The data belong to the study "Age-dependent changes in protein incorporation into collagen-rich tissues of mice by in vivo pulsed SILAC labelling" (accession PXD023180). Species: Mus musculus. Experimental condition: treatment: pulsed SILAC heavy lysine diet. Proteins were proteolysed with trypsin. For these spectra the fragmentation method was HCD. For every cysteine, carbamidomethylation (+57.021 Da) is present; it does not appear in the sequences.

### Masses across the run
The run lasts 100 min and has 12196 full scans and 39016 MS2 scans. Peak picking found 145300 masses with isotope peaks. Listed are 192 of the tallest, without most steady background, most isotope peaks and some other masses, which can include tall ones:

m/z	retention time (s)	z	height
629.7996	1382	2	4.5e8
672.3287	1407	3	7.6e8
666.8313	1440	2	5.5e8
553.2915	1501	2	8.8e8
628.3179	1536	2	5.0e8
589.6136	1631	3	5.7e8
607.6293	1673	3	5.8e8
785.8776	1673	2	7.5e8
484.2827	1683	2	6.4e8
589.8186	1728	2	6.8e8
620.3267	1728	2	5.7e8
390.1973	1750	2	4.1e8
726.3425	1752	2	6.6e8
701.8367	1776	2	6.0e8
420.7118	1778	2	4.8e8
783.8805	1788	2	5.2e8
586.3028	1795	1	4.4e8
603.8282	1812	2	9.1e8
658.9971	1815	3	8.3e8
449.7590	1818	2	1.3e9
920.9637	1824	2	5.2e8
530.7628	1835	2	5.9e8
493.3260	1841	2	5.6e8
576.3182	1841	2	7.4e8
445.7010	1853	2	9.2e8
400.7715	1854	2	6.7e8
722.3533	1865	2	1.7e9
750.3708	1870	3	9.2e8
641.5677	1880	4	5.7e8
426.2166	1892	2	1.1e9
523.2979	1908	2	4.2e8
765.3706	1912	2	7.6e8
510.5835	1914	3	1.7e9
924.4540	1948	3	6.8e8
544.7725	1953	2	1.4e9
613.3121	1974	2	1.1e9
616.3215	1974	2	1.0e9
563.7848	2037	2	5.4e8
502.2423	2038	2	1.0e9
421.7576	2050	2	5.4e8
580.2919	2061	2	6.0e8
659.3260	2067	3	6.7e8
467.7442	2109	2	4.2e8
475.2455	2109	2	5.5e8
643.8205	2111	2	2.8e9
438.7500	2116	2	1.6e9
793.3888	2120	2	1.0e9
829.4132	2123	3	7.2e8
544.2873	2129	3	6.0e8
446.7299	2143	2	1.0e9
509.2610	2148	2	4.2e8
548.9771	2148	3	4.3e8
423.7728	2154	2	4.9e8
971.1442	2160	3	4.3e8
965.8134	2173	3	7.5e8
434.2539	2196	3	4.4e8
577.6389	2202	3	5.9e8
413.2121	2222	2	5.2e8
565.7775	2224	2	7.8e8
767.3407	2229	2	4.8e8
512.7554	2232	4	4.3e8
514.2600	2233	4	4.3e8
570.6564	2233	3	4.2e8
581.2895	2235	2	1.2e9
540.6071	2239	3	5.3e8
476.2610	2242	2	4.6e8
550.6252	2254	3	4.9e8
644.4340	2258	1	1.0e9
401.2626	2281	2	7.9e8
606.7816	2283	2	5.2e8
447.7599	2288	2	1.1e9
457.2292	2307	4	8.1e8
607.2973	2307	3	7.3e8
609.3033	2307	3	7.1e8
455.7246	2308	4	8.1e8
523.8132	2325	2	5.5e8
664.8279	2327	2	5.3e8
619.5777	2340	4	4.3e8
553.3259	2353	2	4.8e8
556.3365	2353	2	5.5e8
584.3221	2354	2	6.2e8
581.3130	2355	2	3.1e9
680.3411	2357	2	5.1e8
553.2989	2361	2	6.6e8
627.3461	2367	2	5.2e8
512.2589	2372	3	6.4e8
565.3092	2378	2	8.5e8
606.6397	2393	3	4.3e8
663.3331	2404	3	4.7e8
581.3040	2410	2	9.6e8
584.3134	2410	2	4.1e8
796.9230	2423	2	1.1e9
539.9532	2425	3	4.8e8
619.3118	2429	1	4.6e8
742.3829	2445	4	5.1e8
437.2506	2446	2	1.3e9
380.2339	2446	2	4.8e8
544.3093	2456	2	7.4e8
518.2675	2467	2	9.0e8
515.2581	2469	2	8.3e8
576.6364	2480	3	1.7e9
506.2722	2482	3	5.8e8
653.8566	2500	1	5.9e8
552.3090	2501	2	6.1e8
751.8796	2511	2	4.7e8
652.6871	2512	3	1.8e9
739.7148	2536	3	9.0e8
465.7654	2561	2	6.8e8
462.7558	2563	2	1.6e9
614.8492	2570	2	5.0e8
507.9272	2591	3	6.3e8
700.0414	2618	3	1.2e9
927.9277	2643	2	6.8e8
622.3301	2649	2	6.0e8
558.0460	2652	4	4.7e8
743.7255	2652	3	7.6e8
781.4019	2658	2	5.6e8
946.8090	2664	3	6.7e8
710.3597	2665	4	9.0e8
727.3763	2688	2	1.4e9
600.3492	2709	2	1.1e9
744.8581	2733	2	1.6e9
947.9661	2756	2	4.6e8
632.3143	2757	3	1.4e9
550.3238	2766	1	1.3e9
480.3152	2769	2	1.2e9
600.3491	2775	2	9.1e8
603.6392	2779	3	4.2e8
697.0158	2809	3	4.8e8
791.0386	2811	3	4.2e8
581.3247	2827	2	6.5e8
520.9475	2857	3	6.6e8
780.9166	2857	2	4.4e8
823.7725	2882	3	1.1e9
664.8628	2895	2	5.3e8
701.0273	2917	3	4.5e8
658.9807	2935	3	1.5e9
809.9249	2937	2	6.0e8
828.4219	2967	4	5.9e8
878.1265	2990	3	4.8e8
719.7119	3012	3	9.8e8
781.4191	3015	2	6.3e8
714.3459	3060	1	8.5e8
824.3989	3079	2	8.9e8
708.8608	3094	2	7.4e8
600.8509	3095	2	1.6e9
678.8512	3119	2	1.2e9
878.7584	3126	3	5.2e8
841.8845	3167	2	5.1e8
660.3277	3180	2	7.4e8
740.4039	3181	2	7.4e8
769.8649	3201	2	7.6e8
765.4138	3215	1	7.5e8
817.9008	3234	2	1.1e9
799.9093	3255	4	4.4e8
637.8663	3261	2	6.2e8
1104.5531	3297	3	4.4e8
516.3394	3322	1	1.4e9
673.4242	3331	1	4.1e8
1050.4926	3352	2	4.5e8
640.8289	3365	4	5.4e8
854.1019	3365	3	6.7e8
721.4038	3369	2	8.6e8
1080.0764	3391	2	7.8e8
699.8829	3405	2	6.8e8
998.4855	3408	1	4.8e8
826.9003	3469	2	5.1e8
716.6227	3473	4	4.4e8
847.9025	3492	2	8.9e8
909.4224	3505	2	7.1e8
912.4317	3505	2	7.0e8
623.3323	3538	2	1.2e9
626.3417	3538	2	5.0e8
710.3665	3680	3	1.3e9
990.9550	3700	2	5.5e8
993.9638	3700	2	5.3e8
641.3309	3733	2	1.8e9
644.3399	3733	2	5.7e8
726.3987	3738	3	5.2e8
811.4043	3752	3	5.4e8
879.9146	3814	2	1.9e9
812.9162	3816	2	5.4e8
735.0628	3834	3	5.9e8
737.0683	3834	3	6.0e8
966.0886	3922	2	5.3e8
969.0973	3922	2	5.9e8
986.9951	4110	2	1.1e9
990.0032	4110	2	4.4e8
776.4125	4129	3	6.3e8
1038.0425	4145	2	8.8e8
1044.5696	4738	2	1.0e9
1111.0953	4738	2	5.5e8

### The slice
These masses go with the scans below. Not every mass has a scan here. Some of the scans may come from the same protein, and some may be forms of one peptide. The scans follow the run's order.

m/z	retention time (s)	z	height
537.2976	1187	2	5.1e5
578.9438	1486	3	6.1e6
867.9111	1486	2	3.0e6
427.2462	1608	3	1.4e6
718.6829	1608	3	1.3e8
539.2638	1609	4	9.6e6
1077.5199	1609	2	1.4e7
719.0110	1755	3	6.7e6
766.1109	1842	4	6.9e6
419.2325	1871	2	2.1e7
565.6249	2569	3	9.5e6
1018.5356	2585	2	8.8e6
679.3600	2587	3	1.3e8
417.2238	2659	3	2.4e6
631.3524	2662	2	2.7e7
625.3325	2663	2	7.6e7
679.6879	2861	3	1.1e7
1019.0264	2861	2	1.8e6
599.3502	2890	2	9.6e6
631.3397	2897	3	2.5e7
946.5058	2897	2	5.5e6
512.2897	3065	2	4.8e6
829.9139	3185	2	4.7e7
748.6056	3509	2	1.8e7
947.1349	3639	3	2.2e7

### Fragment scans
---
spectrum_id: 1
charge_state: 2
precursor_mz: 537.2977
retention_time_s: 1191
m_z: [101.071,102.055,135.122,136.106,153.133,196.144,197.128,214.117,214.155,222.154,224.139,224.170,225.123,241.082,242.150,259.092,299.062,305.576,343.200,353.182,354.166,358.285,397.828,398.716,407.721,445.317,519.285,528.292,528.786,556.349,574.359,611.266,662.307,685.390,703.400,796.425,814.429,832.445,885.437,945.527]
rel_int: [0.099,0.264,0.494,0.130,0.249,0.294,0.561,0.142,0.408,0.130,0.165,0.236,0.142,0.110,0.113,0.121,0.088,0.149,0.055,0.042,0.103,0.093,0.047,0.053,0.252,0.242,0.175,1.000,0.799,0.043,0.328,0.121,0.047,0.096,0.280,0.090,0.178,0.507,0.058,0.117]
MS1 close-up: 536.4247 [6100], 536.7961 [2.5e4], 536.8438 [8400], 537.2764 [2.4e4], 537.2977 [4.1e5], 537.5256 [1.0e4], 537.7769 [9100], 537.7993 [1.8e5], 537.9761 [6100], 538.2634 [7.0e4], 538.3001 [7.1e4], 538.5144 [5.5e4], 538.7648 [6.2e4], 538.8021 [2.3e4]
Assignment: QLEEESK(+6)AK(+6)
Confidence: very high, 99%
Source protein: Myosin-4 (Myh4, Q5SX39) (or a close relative)
Ion assignments: 101.071 [a1+] | 102.055 [Imm-E] | 135.122 [y1-H2O+] | 136.106 [y1-NH3+] | 153.133 [y1+] | 214.155 [a2+] | 222.154 [int. SK(+6)] | 224.139 [b2-H2O+] | 224.170 [y2+] | 225.123 [b2-NH3+] | 241.082 [int. EE-H2O] | 242.150 [b2+] | 259.092 [int. EE] | 343.200 [a3+] | 353.182 [b3-H2O+] | 354.166 [b3-NH3+] | 358.285 [y3+] | 407.721 [y7-H2O++] | 445.317 [y4+] | 528.292 [prec-H2O++] | 528.786 [prec-NH3++] | 556.349 [y5-H2O+] | 574.359 [y5+] | 611.266 [b5-H2O+] | 685.390 [y6-H2O+] | 703.400 [y6+] | 814.429 [y7-H2O+] | 832.445 [y7+] | 945.527 [y8+]

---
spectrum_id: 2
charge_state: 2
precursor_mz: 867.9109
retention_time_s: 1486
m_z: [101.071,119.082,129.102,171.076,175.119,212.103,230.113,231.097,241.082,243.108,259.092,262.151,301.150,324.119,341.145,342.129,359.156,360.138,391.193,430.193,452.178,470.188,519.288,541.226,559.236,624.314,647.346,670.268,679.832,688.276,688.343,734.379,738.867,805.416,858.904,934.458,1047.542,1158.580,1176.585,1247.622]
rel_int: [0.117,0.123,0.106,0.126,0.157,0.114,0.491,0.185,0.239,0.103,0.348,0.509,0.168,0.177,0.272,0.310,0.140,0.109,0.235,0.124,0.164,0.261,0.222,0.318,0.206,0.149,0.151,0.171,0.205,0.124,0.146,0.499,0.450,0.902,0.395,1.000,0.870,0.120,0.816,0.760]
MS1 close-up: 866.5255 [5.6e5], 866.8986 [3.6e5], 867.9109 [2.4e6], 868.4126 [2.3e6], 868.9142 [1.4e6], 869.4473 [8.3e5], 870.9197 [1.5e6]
Assignment: EETQAELEASQKESR
Confidence: very high, 99%
Source protein: Myosin-4 (Myh4, Q5SX39)
Ion assignments: 101.071 [Imm-Q] | 175.119 [y1+] | 212.103 [int. TQ-H2O] | 230.113 [int. TQ] | 231.097 [a2+] | 241.082 [b2-H2O+] | 259.092 [b2+] | 262.151 [y2+] | 301.150 [int. TQA] | 341.145 [int. ETQ-H2O] | 342.129 [b3-H2O+] | 359.156 [int. ETQ] | 360.138 [b3+] | 391.193 [y3+] | 430.193 [int. ETQA] | 470.188 [b4-H2O+] | 519.288 [y4+] | 541.226 [b5-H2O+] | 559.236 [b5+] | 624.314 [y11++] | 647.346 [y5+] | 670.268 [b6-H2O+] | 679.832 [y12-NH3++] | 688.276 [b6+] | 688.343 [y12++] | 734.379 [y6+] | 738.867 [y13++] | 805.416 [y7+] | 858.904 [prec-H2O++] | 934.458 [y8+] | 1047.542 [y9+] | 1158.580 [y10-H2O+] | 1176.585 [y10+] | 1247.622 [y11+]

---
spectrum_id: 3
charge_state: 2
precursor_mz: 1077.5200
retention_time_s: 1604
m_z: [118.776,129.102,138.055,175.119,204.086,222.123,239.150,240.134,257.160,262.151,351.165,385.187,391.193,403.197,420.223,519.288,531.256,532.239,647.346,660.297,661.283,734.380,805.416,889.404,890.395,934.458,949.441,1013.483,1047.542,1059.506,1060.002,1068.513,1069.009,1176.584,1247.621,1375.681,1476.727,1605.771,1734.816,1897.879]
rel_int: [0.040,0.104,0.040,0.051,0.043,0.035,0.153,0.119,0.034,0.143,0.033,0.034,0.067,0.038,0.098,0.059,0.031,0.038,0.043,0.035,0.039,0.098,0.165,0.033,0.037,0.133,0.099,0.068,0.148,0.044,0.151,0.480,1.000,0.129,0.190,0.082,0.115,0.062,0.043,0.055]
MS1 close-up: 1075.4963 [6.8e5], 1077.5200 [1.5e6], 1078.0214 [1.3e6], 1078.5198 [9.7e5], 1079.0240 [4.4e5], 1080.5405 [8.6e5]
Against scan 2, the neutral mass is about 419.22 Da heavier. Recurring here: scan 2's y4+, y5+, y6+, y7+, y8+, y9+, y10+ and y11+.
Assignment: QKYEETQAELEASQKESR
Confidence: very high, 99%
Source protein: Myosin-4 (Myh4, Q5SX39)
Ion assignments: 175.119 [y1+] | 239.150 [b2-H2O+] | 240.134 [b2-NH3+] | 257.160 [b2+] | 262.151 [y2+] | 391.193 [y3+] | 403.197 [b3-NH3+] | 420.223 [b3+] | 519.288 [y4+] | 531.256 [b4-H2O+] | 532.239 [b4-NH3+] | 647.346 [y5+] | 660.297 [b5-H2O+] | 661.283 [b5-NH3+] | 734.380 [y6+] | 805.416 [y7+] | 889.404 [b7-H2O+] | 890.395 [b7-NH3+] | 934.458 [y8+] | 949.441 [y16++] | 1013.483 [y17++] | 1047.542 [y9+] | 1068.513 [prec-H2O++] | 1069.009 [prec-NH3++] | 1176.584 [y10+] | 1247.621 [y11+] | 1375.681 [y12+] | 1476.727 [y13+] | 1605.771 [y14+] | 1734.816 [y15+] | 1897.879 [y16+]

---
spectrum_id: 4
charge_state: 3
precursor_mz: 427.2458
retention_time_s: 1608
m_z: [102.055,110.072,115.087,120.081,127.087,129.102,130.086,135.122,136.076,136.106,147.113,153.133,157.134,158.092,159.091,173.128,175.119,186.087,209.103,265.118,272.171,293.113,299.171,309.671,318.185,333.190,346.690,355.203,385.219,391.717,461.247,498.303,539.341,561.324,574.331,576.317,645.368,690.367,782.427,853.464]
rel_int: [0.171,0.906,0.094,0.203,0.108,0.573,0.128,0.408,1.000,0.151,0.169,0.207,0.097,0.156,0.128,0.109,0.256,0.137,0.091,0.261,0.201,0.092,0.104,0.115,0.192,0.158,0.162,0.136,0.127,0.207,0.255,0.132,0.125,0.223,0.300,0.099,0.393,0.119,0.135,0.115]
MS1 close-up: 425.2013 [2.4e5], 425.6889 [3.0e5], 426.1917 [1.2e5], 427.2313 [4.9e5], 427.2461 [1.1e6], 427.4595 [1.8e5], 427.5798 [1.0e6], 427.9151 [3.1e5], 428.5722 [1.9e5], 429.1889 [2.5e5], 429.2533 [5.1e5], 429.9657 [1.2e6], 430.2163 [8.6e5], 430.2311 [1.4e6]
Assignment: KNALAHALQSAR
Confidence: very high, 99%
Source protein: Myosin-4 (Myh4, Q5SX39) (or a close relative)
Ion assignments: 110.072 [Imm-H] | 158.092 [y1-NH3+] | 175.119 [y1+] | 299.171 [int. NAL] | 309.671 [b6-NH3++] | 318.185 [b6++] | 333.190 [y3+] | 391.717 [y7++] | 461.247 [y4+] | 498.303 [b5+] | 574.331 [y5+] | 576.317 [y11++] | 645.368 [y6+] | 782.427 [y7+] | 853.464 [y8+]

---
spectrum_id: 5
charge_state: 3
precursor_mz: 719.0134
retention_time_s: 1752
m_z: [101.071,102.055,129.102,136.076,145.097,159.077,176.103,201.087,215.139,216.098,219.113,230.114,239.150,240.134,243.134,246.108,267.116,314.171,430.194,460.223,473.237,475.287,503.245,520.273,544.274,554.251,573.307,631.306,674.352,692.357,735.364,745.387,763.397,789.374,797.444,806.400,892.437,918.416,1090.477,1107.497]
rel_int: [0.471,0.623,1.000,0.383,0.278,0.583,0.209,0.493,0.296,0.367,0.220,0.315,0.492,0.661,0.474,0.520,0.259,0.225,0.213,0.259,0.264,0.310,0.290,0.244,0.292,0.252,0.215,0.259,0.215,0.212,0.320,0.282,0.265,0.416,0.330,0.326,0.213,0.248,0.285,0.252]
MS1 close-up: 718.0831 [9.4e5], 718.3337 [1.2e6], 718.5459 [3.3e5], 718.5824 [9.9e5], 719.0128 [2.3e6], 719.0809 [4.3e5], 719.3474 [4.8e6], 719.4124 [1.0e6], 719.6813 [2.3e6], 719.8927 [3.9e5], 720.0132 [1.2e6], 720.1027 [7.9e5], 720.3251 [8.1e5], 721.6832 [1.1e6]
Assignment: QKYEETQAELEASQKESR(cit)
Confidence: low, 40%
Runners-up: another sequence or form (low, 60%)
Source protein: Myosin-4 (Myh4, Q5SX39), if the peptide is right
Ion assignments: 101.071 [a1+] | 102.055 [Imm-E] | 136.076 [Imm-Y] | 159.077 [y1-NH3+] | 176.103 [y1+] | 201.087 [int. AE] | 215.139 [int. EL-CO] | 216.098 [int. SQ] | 230.114 [int. TQ] | 239.150 [b2-H2O+] | 240.134 [b2-NH3+] | 243.134 [int. EL] | 246.108 [y2-NH3+] | 314.171 [int. AEL] | 430.194 [int. ETQA] | 473.237 [int. SQKE] | 503.245 [y4-NH3+] | 520.273 [y4+] | 554.251 [b9++] | 631.306 [y5-NH3+] | 735.364 [y6+] | 789.374 [y7-NH3+] | 806.400 [y7+] | 918.416 [y8-NH3+] | 1090.477 [b9-NH3+] | 1107.497 [b9+]

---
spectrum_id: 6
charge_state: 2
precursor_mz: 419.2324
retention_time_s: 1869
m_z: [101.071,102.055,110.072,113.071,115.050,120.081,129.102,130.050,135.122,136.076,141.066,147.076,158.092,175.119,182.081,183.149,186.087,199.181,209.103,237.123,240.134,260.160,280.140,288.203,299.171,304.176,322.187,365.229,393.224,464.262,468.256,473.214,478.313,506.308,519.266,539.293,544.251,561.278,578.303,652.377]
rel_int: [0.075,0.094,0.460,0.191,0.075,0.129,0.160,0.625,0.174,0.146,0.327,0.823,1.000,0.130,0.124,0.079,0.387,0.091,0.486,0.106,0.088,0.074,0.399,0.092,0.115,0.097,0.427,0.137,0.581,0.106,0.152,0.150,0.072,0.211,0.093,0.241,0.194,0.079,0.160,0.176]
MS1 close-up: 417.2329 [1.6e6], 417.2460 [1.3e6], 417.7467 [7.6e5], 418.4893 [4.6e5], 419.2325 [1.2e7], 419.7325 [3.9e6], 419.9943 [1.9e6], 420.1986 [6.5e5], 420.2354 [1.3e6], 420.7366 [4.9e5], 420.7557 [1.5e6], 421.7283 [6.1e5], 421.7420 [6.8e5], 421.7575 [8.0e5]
Assignment: NALAHALQ
Confidence: very high, 98%
Source protein: Myosin-4 (Myh4, Q5SX39) (or a close relative)
Ion assignments: 101.071 [Imm-Q] | 110.072 [Imm-H] | 130.050 [y1-NH3+] | 147.076 [y1+] | 158.092 [a2+] | 186.087 [b2+] | 209.103 [int. AH] | 260.160 [y2+] | 280.140 [int. AHA] | 299.171 [b3+] | 322.187 [int. LAH] | 393.224 [int. ALAH] | 468.256 [y4+] | 539.293 [y5+] | 561.278 [b6-NH3+] | 578.303 [b6+] | 652.377 [y6+]

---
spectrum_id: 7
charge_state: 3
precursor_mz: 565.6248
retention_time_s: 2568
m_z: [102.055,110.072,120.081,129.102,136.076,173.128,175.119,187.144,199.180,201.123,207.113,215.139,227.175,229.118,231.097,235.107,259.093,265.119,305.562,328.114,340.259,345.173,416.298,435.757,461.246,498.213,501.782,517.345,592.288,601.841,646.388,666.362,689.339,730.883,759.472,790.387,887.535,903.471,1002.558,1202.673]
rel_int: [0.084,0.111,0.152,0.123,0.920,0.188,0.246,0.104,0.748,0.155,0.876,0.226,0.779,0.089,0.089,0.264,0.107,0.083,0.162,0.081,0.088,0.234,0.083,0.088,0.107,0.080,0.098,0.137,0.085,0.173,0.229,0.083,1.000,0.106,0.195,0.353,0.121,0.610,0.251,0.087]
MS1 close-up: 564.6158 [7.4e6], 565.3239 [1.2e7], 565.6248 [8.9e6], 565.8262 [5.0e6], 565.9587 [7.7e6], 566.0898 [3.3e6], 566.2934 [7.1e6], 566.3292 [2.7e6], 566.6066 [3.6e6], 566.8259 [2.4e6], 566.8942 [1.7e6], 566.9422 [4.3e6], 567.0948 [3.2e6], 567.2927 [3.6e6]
Assignment: AYEESLDQLETLKR
Confidence: very high, 99%
Source protein: Myosin-4 (Myh4, Q5SX39) (or a close relative)
Ion assignments: 102.055 [Imm-E] | 136.076 [Imm-Y] | 173.128 [int. SL-CO] | 175.119 [y1+] | 187.144 [int. TL-CO] | 201.123 [int. SL] | 207.113 [a2+] | 215.139 [int. TL] | 229.118 [int. LD] | 231.097 [int. ET] | 235.107 [b2+] | 259.093 [int. EE] | 416.298 [y3+] | 435.757 [y7-NH3++] | 501.782 [y8++] | 517.345 [y4+] | 601.841 [y10++] | 646.388 [y5+] | 666.362 [y11++] | 730.883 [y12++] | 759.472 [y6+] | 887.535 [y7+] | 1002.558 [y8+] | 1202.673 [y10+]

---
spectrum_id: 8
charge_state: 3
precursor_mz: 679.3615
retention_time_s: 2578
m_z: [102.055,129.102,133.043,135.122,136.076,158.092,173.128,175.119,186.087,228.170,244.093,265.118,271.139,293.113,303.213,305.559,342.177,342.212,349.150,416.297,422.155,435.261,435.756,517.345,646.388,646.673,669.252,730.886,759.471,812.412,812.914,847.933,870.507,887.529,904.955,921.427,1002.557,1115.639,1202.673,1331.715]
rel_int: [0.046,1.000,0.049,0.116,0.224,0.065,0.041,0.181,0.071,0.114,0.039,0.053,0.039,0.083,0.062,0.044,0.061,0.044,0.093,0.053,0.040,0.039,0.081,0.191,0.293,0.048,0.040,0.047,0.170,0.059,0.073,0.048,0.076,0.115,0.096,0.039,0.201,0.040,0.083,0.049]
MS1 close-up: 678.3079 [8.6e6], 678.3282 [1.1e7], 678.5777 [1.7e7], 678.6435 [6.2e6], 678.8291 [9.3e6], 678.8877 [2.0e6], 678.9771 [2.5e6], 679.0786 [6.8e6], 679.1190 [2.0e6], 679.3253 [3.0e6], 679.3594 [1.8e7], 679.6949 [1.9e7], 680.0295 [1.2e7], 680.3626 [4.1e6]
Against scan 7, this peptide measures about 341.21 Da heavier. Shared peaks include scan 7's y3+, y4+, y5+, y6+, y7+, y8+, y10+ and y12++.
Assignment: VKNAYEESLDQLETLKR
Confidence: very high, 99%
Source protein: Myosin-4 (Myh4, Q5SX39)
Ion assignments: 102.055 [Imm-E] | 136.076 [Imm-Y] | 158.092 [y1-NH3+] | 175.119 [y1+] | 186.087 [int. NA] | 228.170 [b2+] | 244.093 [int. DQ] | 265.118 [int. YE-CO] | 293.113 [int. YE] | 303.213 [y2+] | 342.212 [b3+] | 349.150 [int. NAY] | 416.297 [y3+] | 422.155 [int. YEE] | 435.261 [y7-H2O++] | 435.756 [y7-NH3++] | 517.345 [y4+] | 646.388 [y5+] | 730.886 [y12++] | 759.471 [y6+] | 812.412 [y13++] | 812.914 [y13++ isotope] | 847.933 [y14++] | 870.507 [y7-NH3+] | 887.529 [y7+] | 904.955 [y15++] | 921.427 [b8+] | 1002.557 [y8+] | 1115.639 [y9+] | 1202.673 [y10+] | 1331.715 [y11+]

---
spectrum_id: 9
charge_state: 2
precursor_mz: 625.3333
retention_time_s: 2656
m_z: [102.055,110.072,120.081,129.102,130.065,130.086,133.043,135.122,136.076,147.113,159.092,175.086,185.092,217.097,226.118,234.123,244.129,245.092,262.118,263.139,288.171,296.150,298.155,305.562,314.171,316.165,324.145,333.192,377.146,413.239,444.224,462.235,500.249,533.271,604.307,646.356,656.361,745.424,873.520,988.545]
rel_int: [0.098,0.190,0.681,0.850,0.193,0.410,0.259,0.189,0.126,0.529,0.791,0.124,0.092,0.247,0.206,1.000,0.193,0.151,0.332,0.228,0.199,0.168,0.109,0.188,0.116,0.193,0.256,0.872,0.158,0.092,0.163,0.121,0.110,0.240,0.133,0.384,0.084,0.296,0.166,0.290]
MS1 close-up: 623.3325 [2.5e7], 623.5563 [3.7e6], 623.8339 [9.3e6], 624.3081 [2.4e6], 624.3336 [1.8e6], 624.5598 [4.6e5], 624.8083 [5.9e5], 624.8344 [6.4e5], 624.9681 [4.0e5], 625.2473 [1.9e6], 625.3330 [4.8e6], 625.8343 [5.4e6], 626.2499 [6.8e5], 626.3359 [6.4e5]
Assignment: NFDKVLAEWK
Confidence: very high, 99%
Source protein: Myosin-4 (Myh4, Q5SX39) (or a close relative)
Ion assignments: 102.055 [Imm-E] | 120.081 [Imm-F] | 129.102 [y1-H2O+] | 130.086 [y1-NH3+] | 147.113 [y1+] | 159.092 [Imm-W] | 234.123 [a2+] | 244.129 [int. DK] | 245.092 [b2-NH3+] | 262.118 [b2+] | 314.171 [int. LAE] | 316.165 [y2-NH3+] | 333.192 [y2+] | 377.146 [b3+] | 413.239 [int. VLAE] | 444.224 [y3-H2O+] | 462.235 [y3+] | 500.249 [int. LAEW] | 533.271 [y4+] | 604.307 [b5+] | 646.356 [y5+] | 745.424 [y6+] | 873.520 [y7+] | 988.545 [y8+]

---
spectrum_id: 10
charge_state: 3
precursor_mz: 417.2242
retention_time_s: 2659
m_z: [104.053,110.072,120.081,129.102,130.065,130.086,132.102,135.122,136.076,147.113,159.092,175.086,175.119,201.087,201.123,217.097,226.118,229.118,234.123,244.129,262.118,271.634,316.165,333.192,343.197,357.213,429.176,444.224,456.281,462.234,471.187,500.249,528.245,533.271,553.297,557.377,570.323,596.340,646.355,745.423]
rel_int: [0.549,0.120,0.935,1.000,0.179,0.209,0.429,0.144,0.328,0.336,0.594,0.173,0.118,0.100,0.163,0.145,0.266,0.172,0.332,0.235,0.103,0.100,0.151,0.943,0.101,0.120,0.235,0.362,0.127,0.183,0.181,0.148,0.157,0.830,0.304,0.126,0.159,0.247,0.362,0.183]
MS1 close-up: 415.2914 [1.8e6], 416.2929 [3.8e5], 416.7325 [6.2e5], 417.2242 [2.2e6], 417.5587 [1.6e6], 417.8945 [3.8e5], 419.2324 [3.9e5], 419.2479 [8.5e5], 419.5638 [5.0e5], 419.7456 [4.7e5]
Same neutral mass as scan 9, at another charge and at about the same time. Recurring here: scan 9's b2+, y1+, y2+, y3+, y4+, y5+ and y6+.
Assignment: NFDKVLAEWK
Confidence: very high, 99%
Source protein: Myosin-4 (Myh4, Q5SX39) (or a close relative)
Ion assignments: 120.081 [Imm-F] | 129.102 [y1-H2O+] | 130.086 [y1-NH3+] | 147.113 [y1+] | 159.092 [Imm-W] | 201.087 [int. AE] | 234.123 [a2+] | 244.129 [int. DK] | 262.118 [b2+] | 316.165 [y2-NH3+] | 333.192 [y2+] | 343.197 [int. DKV] | 444.224 [y3-H2O+] | 456.281 [int. DKVL] | 462.234 [y3+] | 500.249 [int. LAEW] | 533.271 [y4+] | 646.355 [y5+] | 745.423 [y6+]

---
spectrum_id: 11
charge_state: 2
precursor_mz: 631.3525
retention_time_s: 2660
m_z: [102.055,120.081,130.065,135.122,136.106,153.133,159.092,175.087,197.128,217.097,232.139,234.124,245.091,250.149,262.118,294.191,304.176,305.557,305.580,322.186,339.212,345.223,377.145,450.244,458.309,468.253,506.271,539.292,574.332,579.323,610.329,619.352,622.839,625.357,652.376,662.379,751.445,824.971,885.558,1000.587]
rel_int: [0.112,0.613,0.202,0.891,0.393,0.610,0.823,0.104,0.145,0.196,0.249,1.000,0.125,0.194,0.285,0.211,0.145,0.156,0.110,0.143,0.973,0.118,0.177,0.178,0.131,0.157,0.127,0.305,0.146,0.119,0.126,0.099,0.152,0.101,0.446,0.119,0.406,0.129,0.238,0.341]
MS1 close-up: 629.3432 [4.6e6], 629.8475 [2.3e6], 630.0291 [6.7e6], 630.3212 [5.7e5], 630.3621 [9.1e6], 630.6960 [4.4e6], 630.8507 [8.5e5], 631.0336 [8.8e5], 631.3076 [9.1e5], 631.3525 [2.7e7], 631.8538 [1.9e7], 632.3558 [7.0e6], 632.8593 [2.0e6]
Relative to scan 9, this peptide measures about 12.04 Da heavier. Shared peaks include that scan's b2+ and b3+. Shifted by that mass: that scan's y7+ to 885.558, y8+ to 1000.587.
Assignment: NFDK(+6)VLAEWK(+6)
Confidence: very high, 99%
Source protein: Myosin-4 (Myh4, Q5SX39) (or a close relative)
Ion assignments: 102.055 [Imm-E] | 120.081 [Imm-F] | 135.122 [y1-H2O+] | 136.106 [y1-NH3+] | 153.133 [y1+] | 159.092 [Imm-W] | 234.124 [a2+] | 245.091 [b2-NH3+] | 250.149 [int. DK(+6)] | 262.118 [b2+] | 322.186 [y2-NH3+] | 339.212 [y2+] | 377.145 [b3+] | 450.244 [y3-H2O+] | 468.253 [y3+] | 539.292 [y4+] | 574.332 [y9++] | 610.329 [b5+] | 622.839 [prec-NH3++] | 652.376 [y5+] | 751.445 [y6+] | 885.558 [y7+] | 1000.587 [y8+]

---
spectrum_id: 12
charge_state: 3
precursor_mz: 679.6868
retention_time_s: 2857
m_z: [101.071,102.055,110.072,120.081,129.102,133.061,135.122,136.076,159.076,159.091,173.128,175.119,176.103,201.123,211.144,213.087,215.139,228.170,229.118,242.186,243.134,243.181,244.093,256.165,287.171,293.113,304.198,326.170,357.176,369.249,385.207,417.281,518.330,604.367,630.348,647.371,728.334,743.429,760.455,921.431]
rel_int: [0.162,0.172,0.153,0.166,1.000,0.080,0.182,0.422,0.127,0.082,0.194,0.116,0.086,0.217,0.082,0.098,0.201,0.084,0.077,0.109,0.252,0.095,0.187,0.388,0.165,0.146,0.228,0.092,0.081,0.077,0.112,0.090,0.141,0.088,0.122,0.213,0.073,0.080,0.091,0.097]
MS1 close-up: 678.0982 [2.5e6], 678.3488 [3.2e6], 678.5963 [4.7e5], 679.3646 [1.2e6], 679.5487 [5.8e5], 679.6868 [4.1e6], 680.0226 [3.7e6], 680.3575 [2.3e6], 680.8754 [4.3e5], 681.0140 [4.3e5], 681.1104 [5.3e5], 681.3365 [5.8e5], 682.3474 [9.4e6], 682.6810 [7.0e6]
Compared with scan 8, the neutral mass is about 0.98 Da heavier. Shared peaks include scan 8's b2+ and b8+. Moved by the same mass: that scan's y2+ to 304.198, y3+ to 417.281, y4+ to 518.330, y5+ to 647.371, y6+ to 760.455.
Assignment: VKNAYEESLDQLETLKR(cit)
Confidence: high, 90%
Source protein: Myosin-4 (Myh4, Q5SX39)
Ion assignments: 101.071 [Imm-Q] | 102.055 [Imm-E] | 136.076 [Imm-Y] | 159.076 [y1-NH3+] | 176.103 [y1+] | 211.144 [b2-NH3+] | 228.170 [b2+] | 287.171 [y2-NH3+] | 304.198 [y2+] | 357.176 [int. LDQ] | 417.281 [y3+] | 518.330 [y4+] | 630.348 [y5-NH3+] | 647.371 [y5+] | 743.429 [y6-NH3+] | 760.455 [y6+] | 921.431 [b8+]

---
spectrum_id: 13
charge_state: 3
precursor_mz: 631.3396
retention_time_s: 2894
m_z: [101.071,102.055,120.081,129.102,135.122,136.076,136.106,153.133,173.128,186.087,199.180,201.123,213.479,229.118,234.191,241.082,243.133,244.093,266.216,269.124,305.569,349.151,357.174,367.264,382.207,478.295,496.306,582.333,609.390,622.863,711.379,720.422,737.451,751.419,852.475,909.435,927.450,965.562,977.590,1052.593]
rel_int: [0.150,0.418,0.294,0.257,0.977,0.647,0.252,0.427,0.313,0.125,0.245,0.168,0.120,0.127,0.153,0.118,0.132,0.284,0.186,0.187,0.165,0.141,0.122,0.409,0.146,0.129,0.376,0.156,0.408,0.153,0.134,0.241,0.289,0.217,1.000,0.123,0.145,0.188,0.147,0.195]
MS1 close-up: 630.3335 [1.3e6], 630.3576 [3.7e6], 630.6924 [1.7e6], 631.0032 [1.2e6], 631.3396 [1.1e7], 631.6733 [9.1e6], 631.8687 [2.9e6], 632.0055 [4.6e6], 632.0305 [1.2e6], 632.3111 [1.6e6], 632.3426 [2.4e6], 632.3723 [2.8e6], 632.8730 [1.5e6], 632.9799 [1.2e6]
Assignment: VK(+6)NAYEESLDQLETLK(+6)
Confidence: very high, 99%
Source protein: Myosin-4 (Myh4, Q5SX39)
Ion assignments: 101.071 [Imm-Q] | 102.055 [Imm-E] | 135.122 [y1-H2O+] | 136.076 [Imm-Y] | 136.106 [y1-NH3+] | 153.133 [y1+] | 173.128 [int. SL-CO] | 186.087 [int. NA] | 201.123 [int. SL] | 229.118 [int. LD] | 234.191 [b2+] | 243.133 [int. LE] | 244.093 [int. DQ] | 266.216 [y2+] | 349.151 [int. NAY] | 357.174 [int. LDQ] | 367.264 [y3+] | 478.295 [y4-H2O+] | 496.306 [y4+] | 582.333 [b5+] | 609.390 [y5+] | 711.379 [b6+] | 720.422 [y6-NH3+] | 737.451 [y6+] | 852.475 [y7+] | 909.435 [b8-H2O+] | 927.450 [b8+] | 965.562 [y8+] | 1052.593 [y9+]

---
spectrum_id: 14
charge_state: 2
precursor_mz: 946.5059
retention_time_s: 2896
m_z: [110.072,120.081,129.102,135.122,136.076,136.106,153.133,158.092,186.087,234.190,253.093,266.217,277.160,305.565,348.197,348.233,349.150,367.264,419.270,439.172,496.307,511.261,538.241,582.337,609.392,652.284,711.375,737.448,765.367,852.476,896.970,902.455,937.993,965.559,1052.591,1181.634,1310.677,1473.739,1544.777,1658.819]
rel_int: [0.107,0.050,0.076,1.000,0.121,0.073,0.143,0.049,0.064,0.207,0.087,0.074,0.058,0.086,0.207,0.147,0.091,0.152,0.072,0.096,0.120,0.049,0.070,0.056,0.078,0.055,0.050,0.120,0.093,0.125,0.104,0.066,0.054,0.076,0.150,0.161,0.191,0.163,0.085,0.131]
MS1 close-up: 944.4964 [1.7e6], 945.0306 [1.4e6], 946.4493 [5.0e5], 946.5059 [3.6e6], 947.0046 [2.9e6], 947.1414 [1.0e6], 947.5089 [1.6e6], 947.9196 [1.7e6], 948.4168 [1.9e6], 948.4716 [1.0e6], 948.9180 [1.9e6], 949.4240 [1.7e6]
The same neutral mass as scan 13, at another charge and at about the same time. The peaks in common include scan 13's y2+, y3+, y4+, y5+, y6+, y7+, y8+ and y9+.
Assignment: VK(+6)NAYEESLDQLETLK(+6)
Confidence: very high, 99%
Source protein: Myosin-4 (Myh4, Q5SX39)
Ion assignments: 135.122 [y1-H2O+] | 136.076 [Imm-Y] | 136.106 [y1-NH3+] | 153.133 [y1+] | 158.092 [int. NA-CO] | 186.087 [int. NA] | 234.190 [b2+] | 266.217 [y2+] | 348.233 [b3+] | 349.150 [int. NAY] | 367.264 [y3+] | 419.270 [b4+] | 496.307 [y4+] | 582.337 [b5+] | 609.392 [y5+] | 711.375 [b6+] | 737.448 [y6+] | 852.476 [y7+] | 896.970 [y15++] | 937.993 [prec-NH3++] | 965.559 [y8+] | 1052.591 [y9+] | 1181.634 [y10+] | 1310.677 [y11+] | 1473.739 [y12+] | 1544.777 [y13+] | 1658.819 [y14+]

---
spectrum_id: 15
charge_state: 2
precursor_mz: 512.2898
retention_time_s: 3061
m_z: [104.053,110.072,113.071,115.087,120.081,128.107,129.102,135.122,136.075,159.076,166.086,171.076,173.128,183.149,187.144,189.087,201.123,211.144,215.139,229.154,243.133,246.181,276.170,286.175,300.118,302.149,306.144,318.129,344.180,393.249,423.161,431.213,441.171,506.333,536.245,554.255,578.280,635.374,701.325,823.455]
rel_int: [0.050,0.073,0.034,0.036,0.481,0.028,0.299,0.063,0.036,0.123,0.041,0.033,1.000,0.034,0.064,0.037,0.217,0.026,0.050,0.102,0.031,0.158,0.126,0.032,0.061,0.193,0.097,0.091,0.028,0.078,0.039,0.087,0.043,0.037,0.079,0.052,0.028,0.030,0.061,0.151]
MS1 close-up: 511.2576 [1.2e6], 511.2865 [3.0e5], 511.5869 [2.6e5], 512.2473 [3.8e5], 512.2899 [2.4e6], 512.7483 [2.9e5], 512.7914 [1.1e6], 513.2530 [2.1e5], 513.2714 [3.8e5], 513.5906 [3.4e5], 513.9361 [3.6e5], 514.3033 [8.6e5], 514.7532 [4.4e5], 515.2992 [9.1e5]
Assignment: SLSTELFKV
Confidence: very high, 99%
Source protein: Myosin-4 (Myh4, Q5SX39)
Ion assignments: 120.081 [Imm-F] | 171.076 [int. ST-H2O] | 173.128 [a2+] | 189.087 [int. ST] | 201.123 [b2+] | 215.139 [int. EL-CO] | 229.154 [y2-NH3+] | 243.133 [int. EL] | 246.181 [y2+] | 276.170 [int. FK] | 300.118 [int. STE-H2O] | 318.129 [int. STE] | 344.180 [int. TEL] | 393.249 [y3+] | 431.213 [int. LSTE] | 506.333 [y4+] | 635.374 [y5+] | 823.455 [y7+]

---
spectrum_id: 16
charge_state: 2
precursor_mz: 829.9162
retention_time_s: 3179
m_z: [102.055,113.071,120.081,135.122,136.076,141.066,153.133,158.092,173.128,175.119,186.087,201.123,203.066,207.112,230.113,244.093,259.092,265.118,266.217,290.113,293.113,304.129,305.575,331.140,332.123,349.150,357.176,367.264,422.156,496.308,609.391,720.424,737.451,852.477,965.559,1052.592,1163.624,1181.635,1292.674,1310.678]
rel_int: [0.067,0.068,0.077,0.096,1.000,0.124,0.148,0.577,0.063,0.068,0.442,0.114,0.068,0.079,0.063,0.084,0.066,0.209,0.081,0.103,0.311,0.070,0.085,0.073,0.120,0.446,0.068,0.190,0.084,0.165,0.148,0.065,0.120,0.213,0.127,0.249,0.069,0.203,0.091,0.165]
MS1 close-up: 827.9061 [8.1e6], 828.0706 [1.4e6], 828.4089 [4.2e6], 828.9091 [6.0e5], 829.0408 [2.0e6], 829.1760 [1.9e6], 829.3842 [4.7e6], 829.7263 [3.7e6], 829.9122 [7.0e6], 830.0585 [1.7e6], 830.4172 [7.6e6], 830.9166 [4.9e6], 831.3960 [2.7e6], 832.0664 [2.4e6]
Relative to scan 13, the neutral mass is about 233.18 Da lighter. Shared peaks include that scan's y2+, y3+, y4+, y5+, y6+, y7+, y8+ and y9+. Moved by the same mass: scan 13's b5+ to 349.150 (b3+ here).
Assignment: NAYEESLDQLETLK(+6)
Confidence: very high, 99%
Source protein: Myosin-4 (Myh4, Q5SX39) (or a close relative)
Ion assignments: 102.055 [Imm-E] | 135.122 [y1-H2O+] | 136.076 [Imm-Y] | 153.133 [y1+] | 158.092 [a2+] | 173.128 [int. SL-CO] | 186.087 [b2+] | 201.123 [int. SL] | 244.093 [int. DQ] | 259.092 [int. EE] | 265.118 [int. YE-CO] | 266.217 [y2+] | 293.113 [int. YE] | 331.140 [b3-H2O+] | 332.123 [b3-NH3+] | 349.150 [b3+] | 357.176 [int. LDQ] | 367.264 [y3+] | 422.156 [int. YEE] | 496.308 [y4+] | 609.391 [y5+] | 720.424 [y6-NH3+] | 737.451 [y6+] | 852.477 [y7+] | 965.559 [y8+] | 1052.592 [y9+] | 1163.624 [y10-H2O+] | 1181.635 [y10+] | 1292.674 [y11-H2O+] | 1310.678 [y11+]

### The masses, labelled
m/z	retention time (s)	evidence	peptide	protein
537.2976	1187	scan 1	QLEEESK(+6)AK(+6)	Myh4 (or a close relative)
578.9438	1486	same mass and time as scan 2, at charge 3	EETQAELEASQKESR	Myh4
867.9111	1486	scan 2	EETQAELEASQKESR	Myh4
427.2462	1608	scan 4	KNALAHALQSAR	Myh4 (or a close relative)
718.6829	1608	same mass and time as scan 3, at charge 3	QKYEETQAELEASQKESR	Myh4
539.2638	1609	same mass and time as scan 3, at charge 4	QKYEETQAELEASQKESR	Myh4
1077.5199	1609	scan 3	QKYEETQAELEASQKESR	Myh4
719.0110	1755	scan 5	QKYEETQAELEASQKESR(cit) (only a guess)	Myh4, if the peptide is right
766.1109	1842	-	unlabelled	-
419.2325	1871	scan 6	NALAHALQ	Myh4 (or a close relative)
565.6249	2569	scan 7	AYEESLDQLETLKR	Myh4 (or a close relative)
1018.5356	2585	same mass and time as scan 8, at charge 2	VKNAYEESLDQLETLKR	Myh4
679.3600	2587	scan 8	VKNAYEESLDQLETLKR	Myh4
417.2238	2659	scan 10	NFDKVLAEWK	Myh4 (or a close relative)
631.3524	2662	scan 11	NFDK(+6)VLAEWK(+6)	Myh4 (or a close relative)
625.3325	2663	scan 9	NFDKVLAEWK	Myh4 (or a close relative)
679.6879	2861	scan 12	VKNAYEESLDQLETLKR(cit)	Myh4
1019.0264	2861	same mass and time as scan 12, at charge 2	VKNAYEESLDQLETLKR(cit)	Myh4
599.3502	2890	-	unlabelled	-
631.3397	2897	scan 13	VK(+6)NAYEESLDQLETLK(+6)	Myh4
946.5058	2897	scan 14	VK(+6)NAYEESLDQLETLK(+6)	Myh4
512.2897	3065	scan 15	SLSTELFKV	Myh4
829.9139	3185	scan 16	NAYEESLDQLETLK(+6)	Myh4 (or a close relative)
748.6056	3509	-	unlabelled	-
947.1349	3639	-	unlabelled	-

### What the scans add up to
- Scans 1, 2, 3, 4, 6, 7, 8, 9, 10, 11, 12, 13, 14, 15 and 16: 11 peptides of Myosin-4 (Myh4, Q5SX39). These scans cover residues 1322-1341 and 1452-1504 of its 1939 residues. 6 of the peptides could also come from a close relative. Scan 5 may belong here too.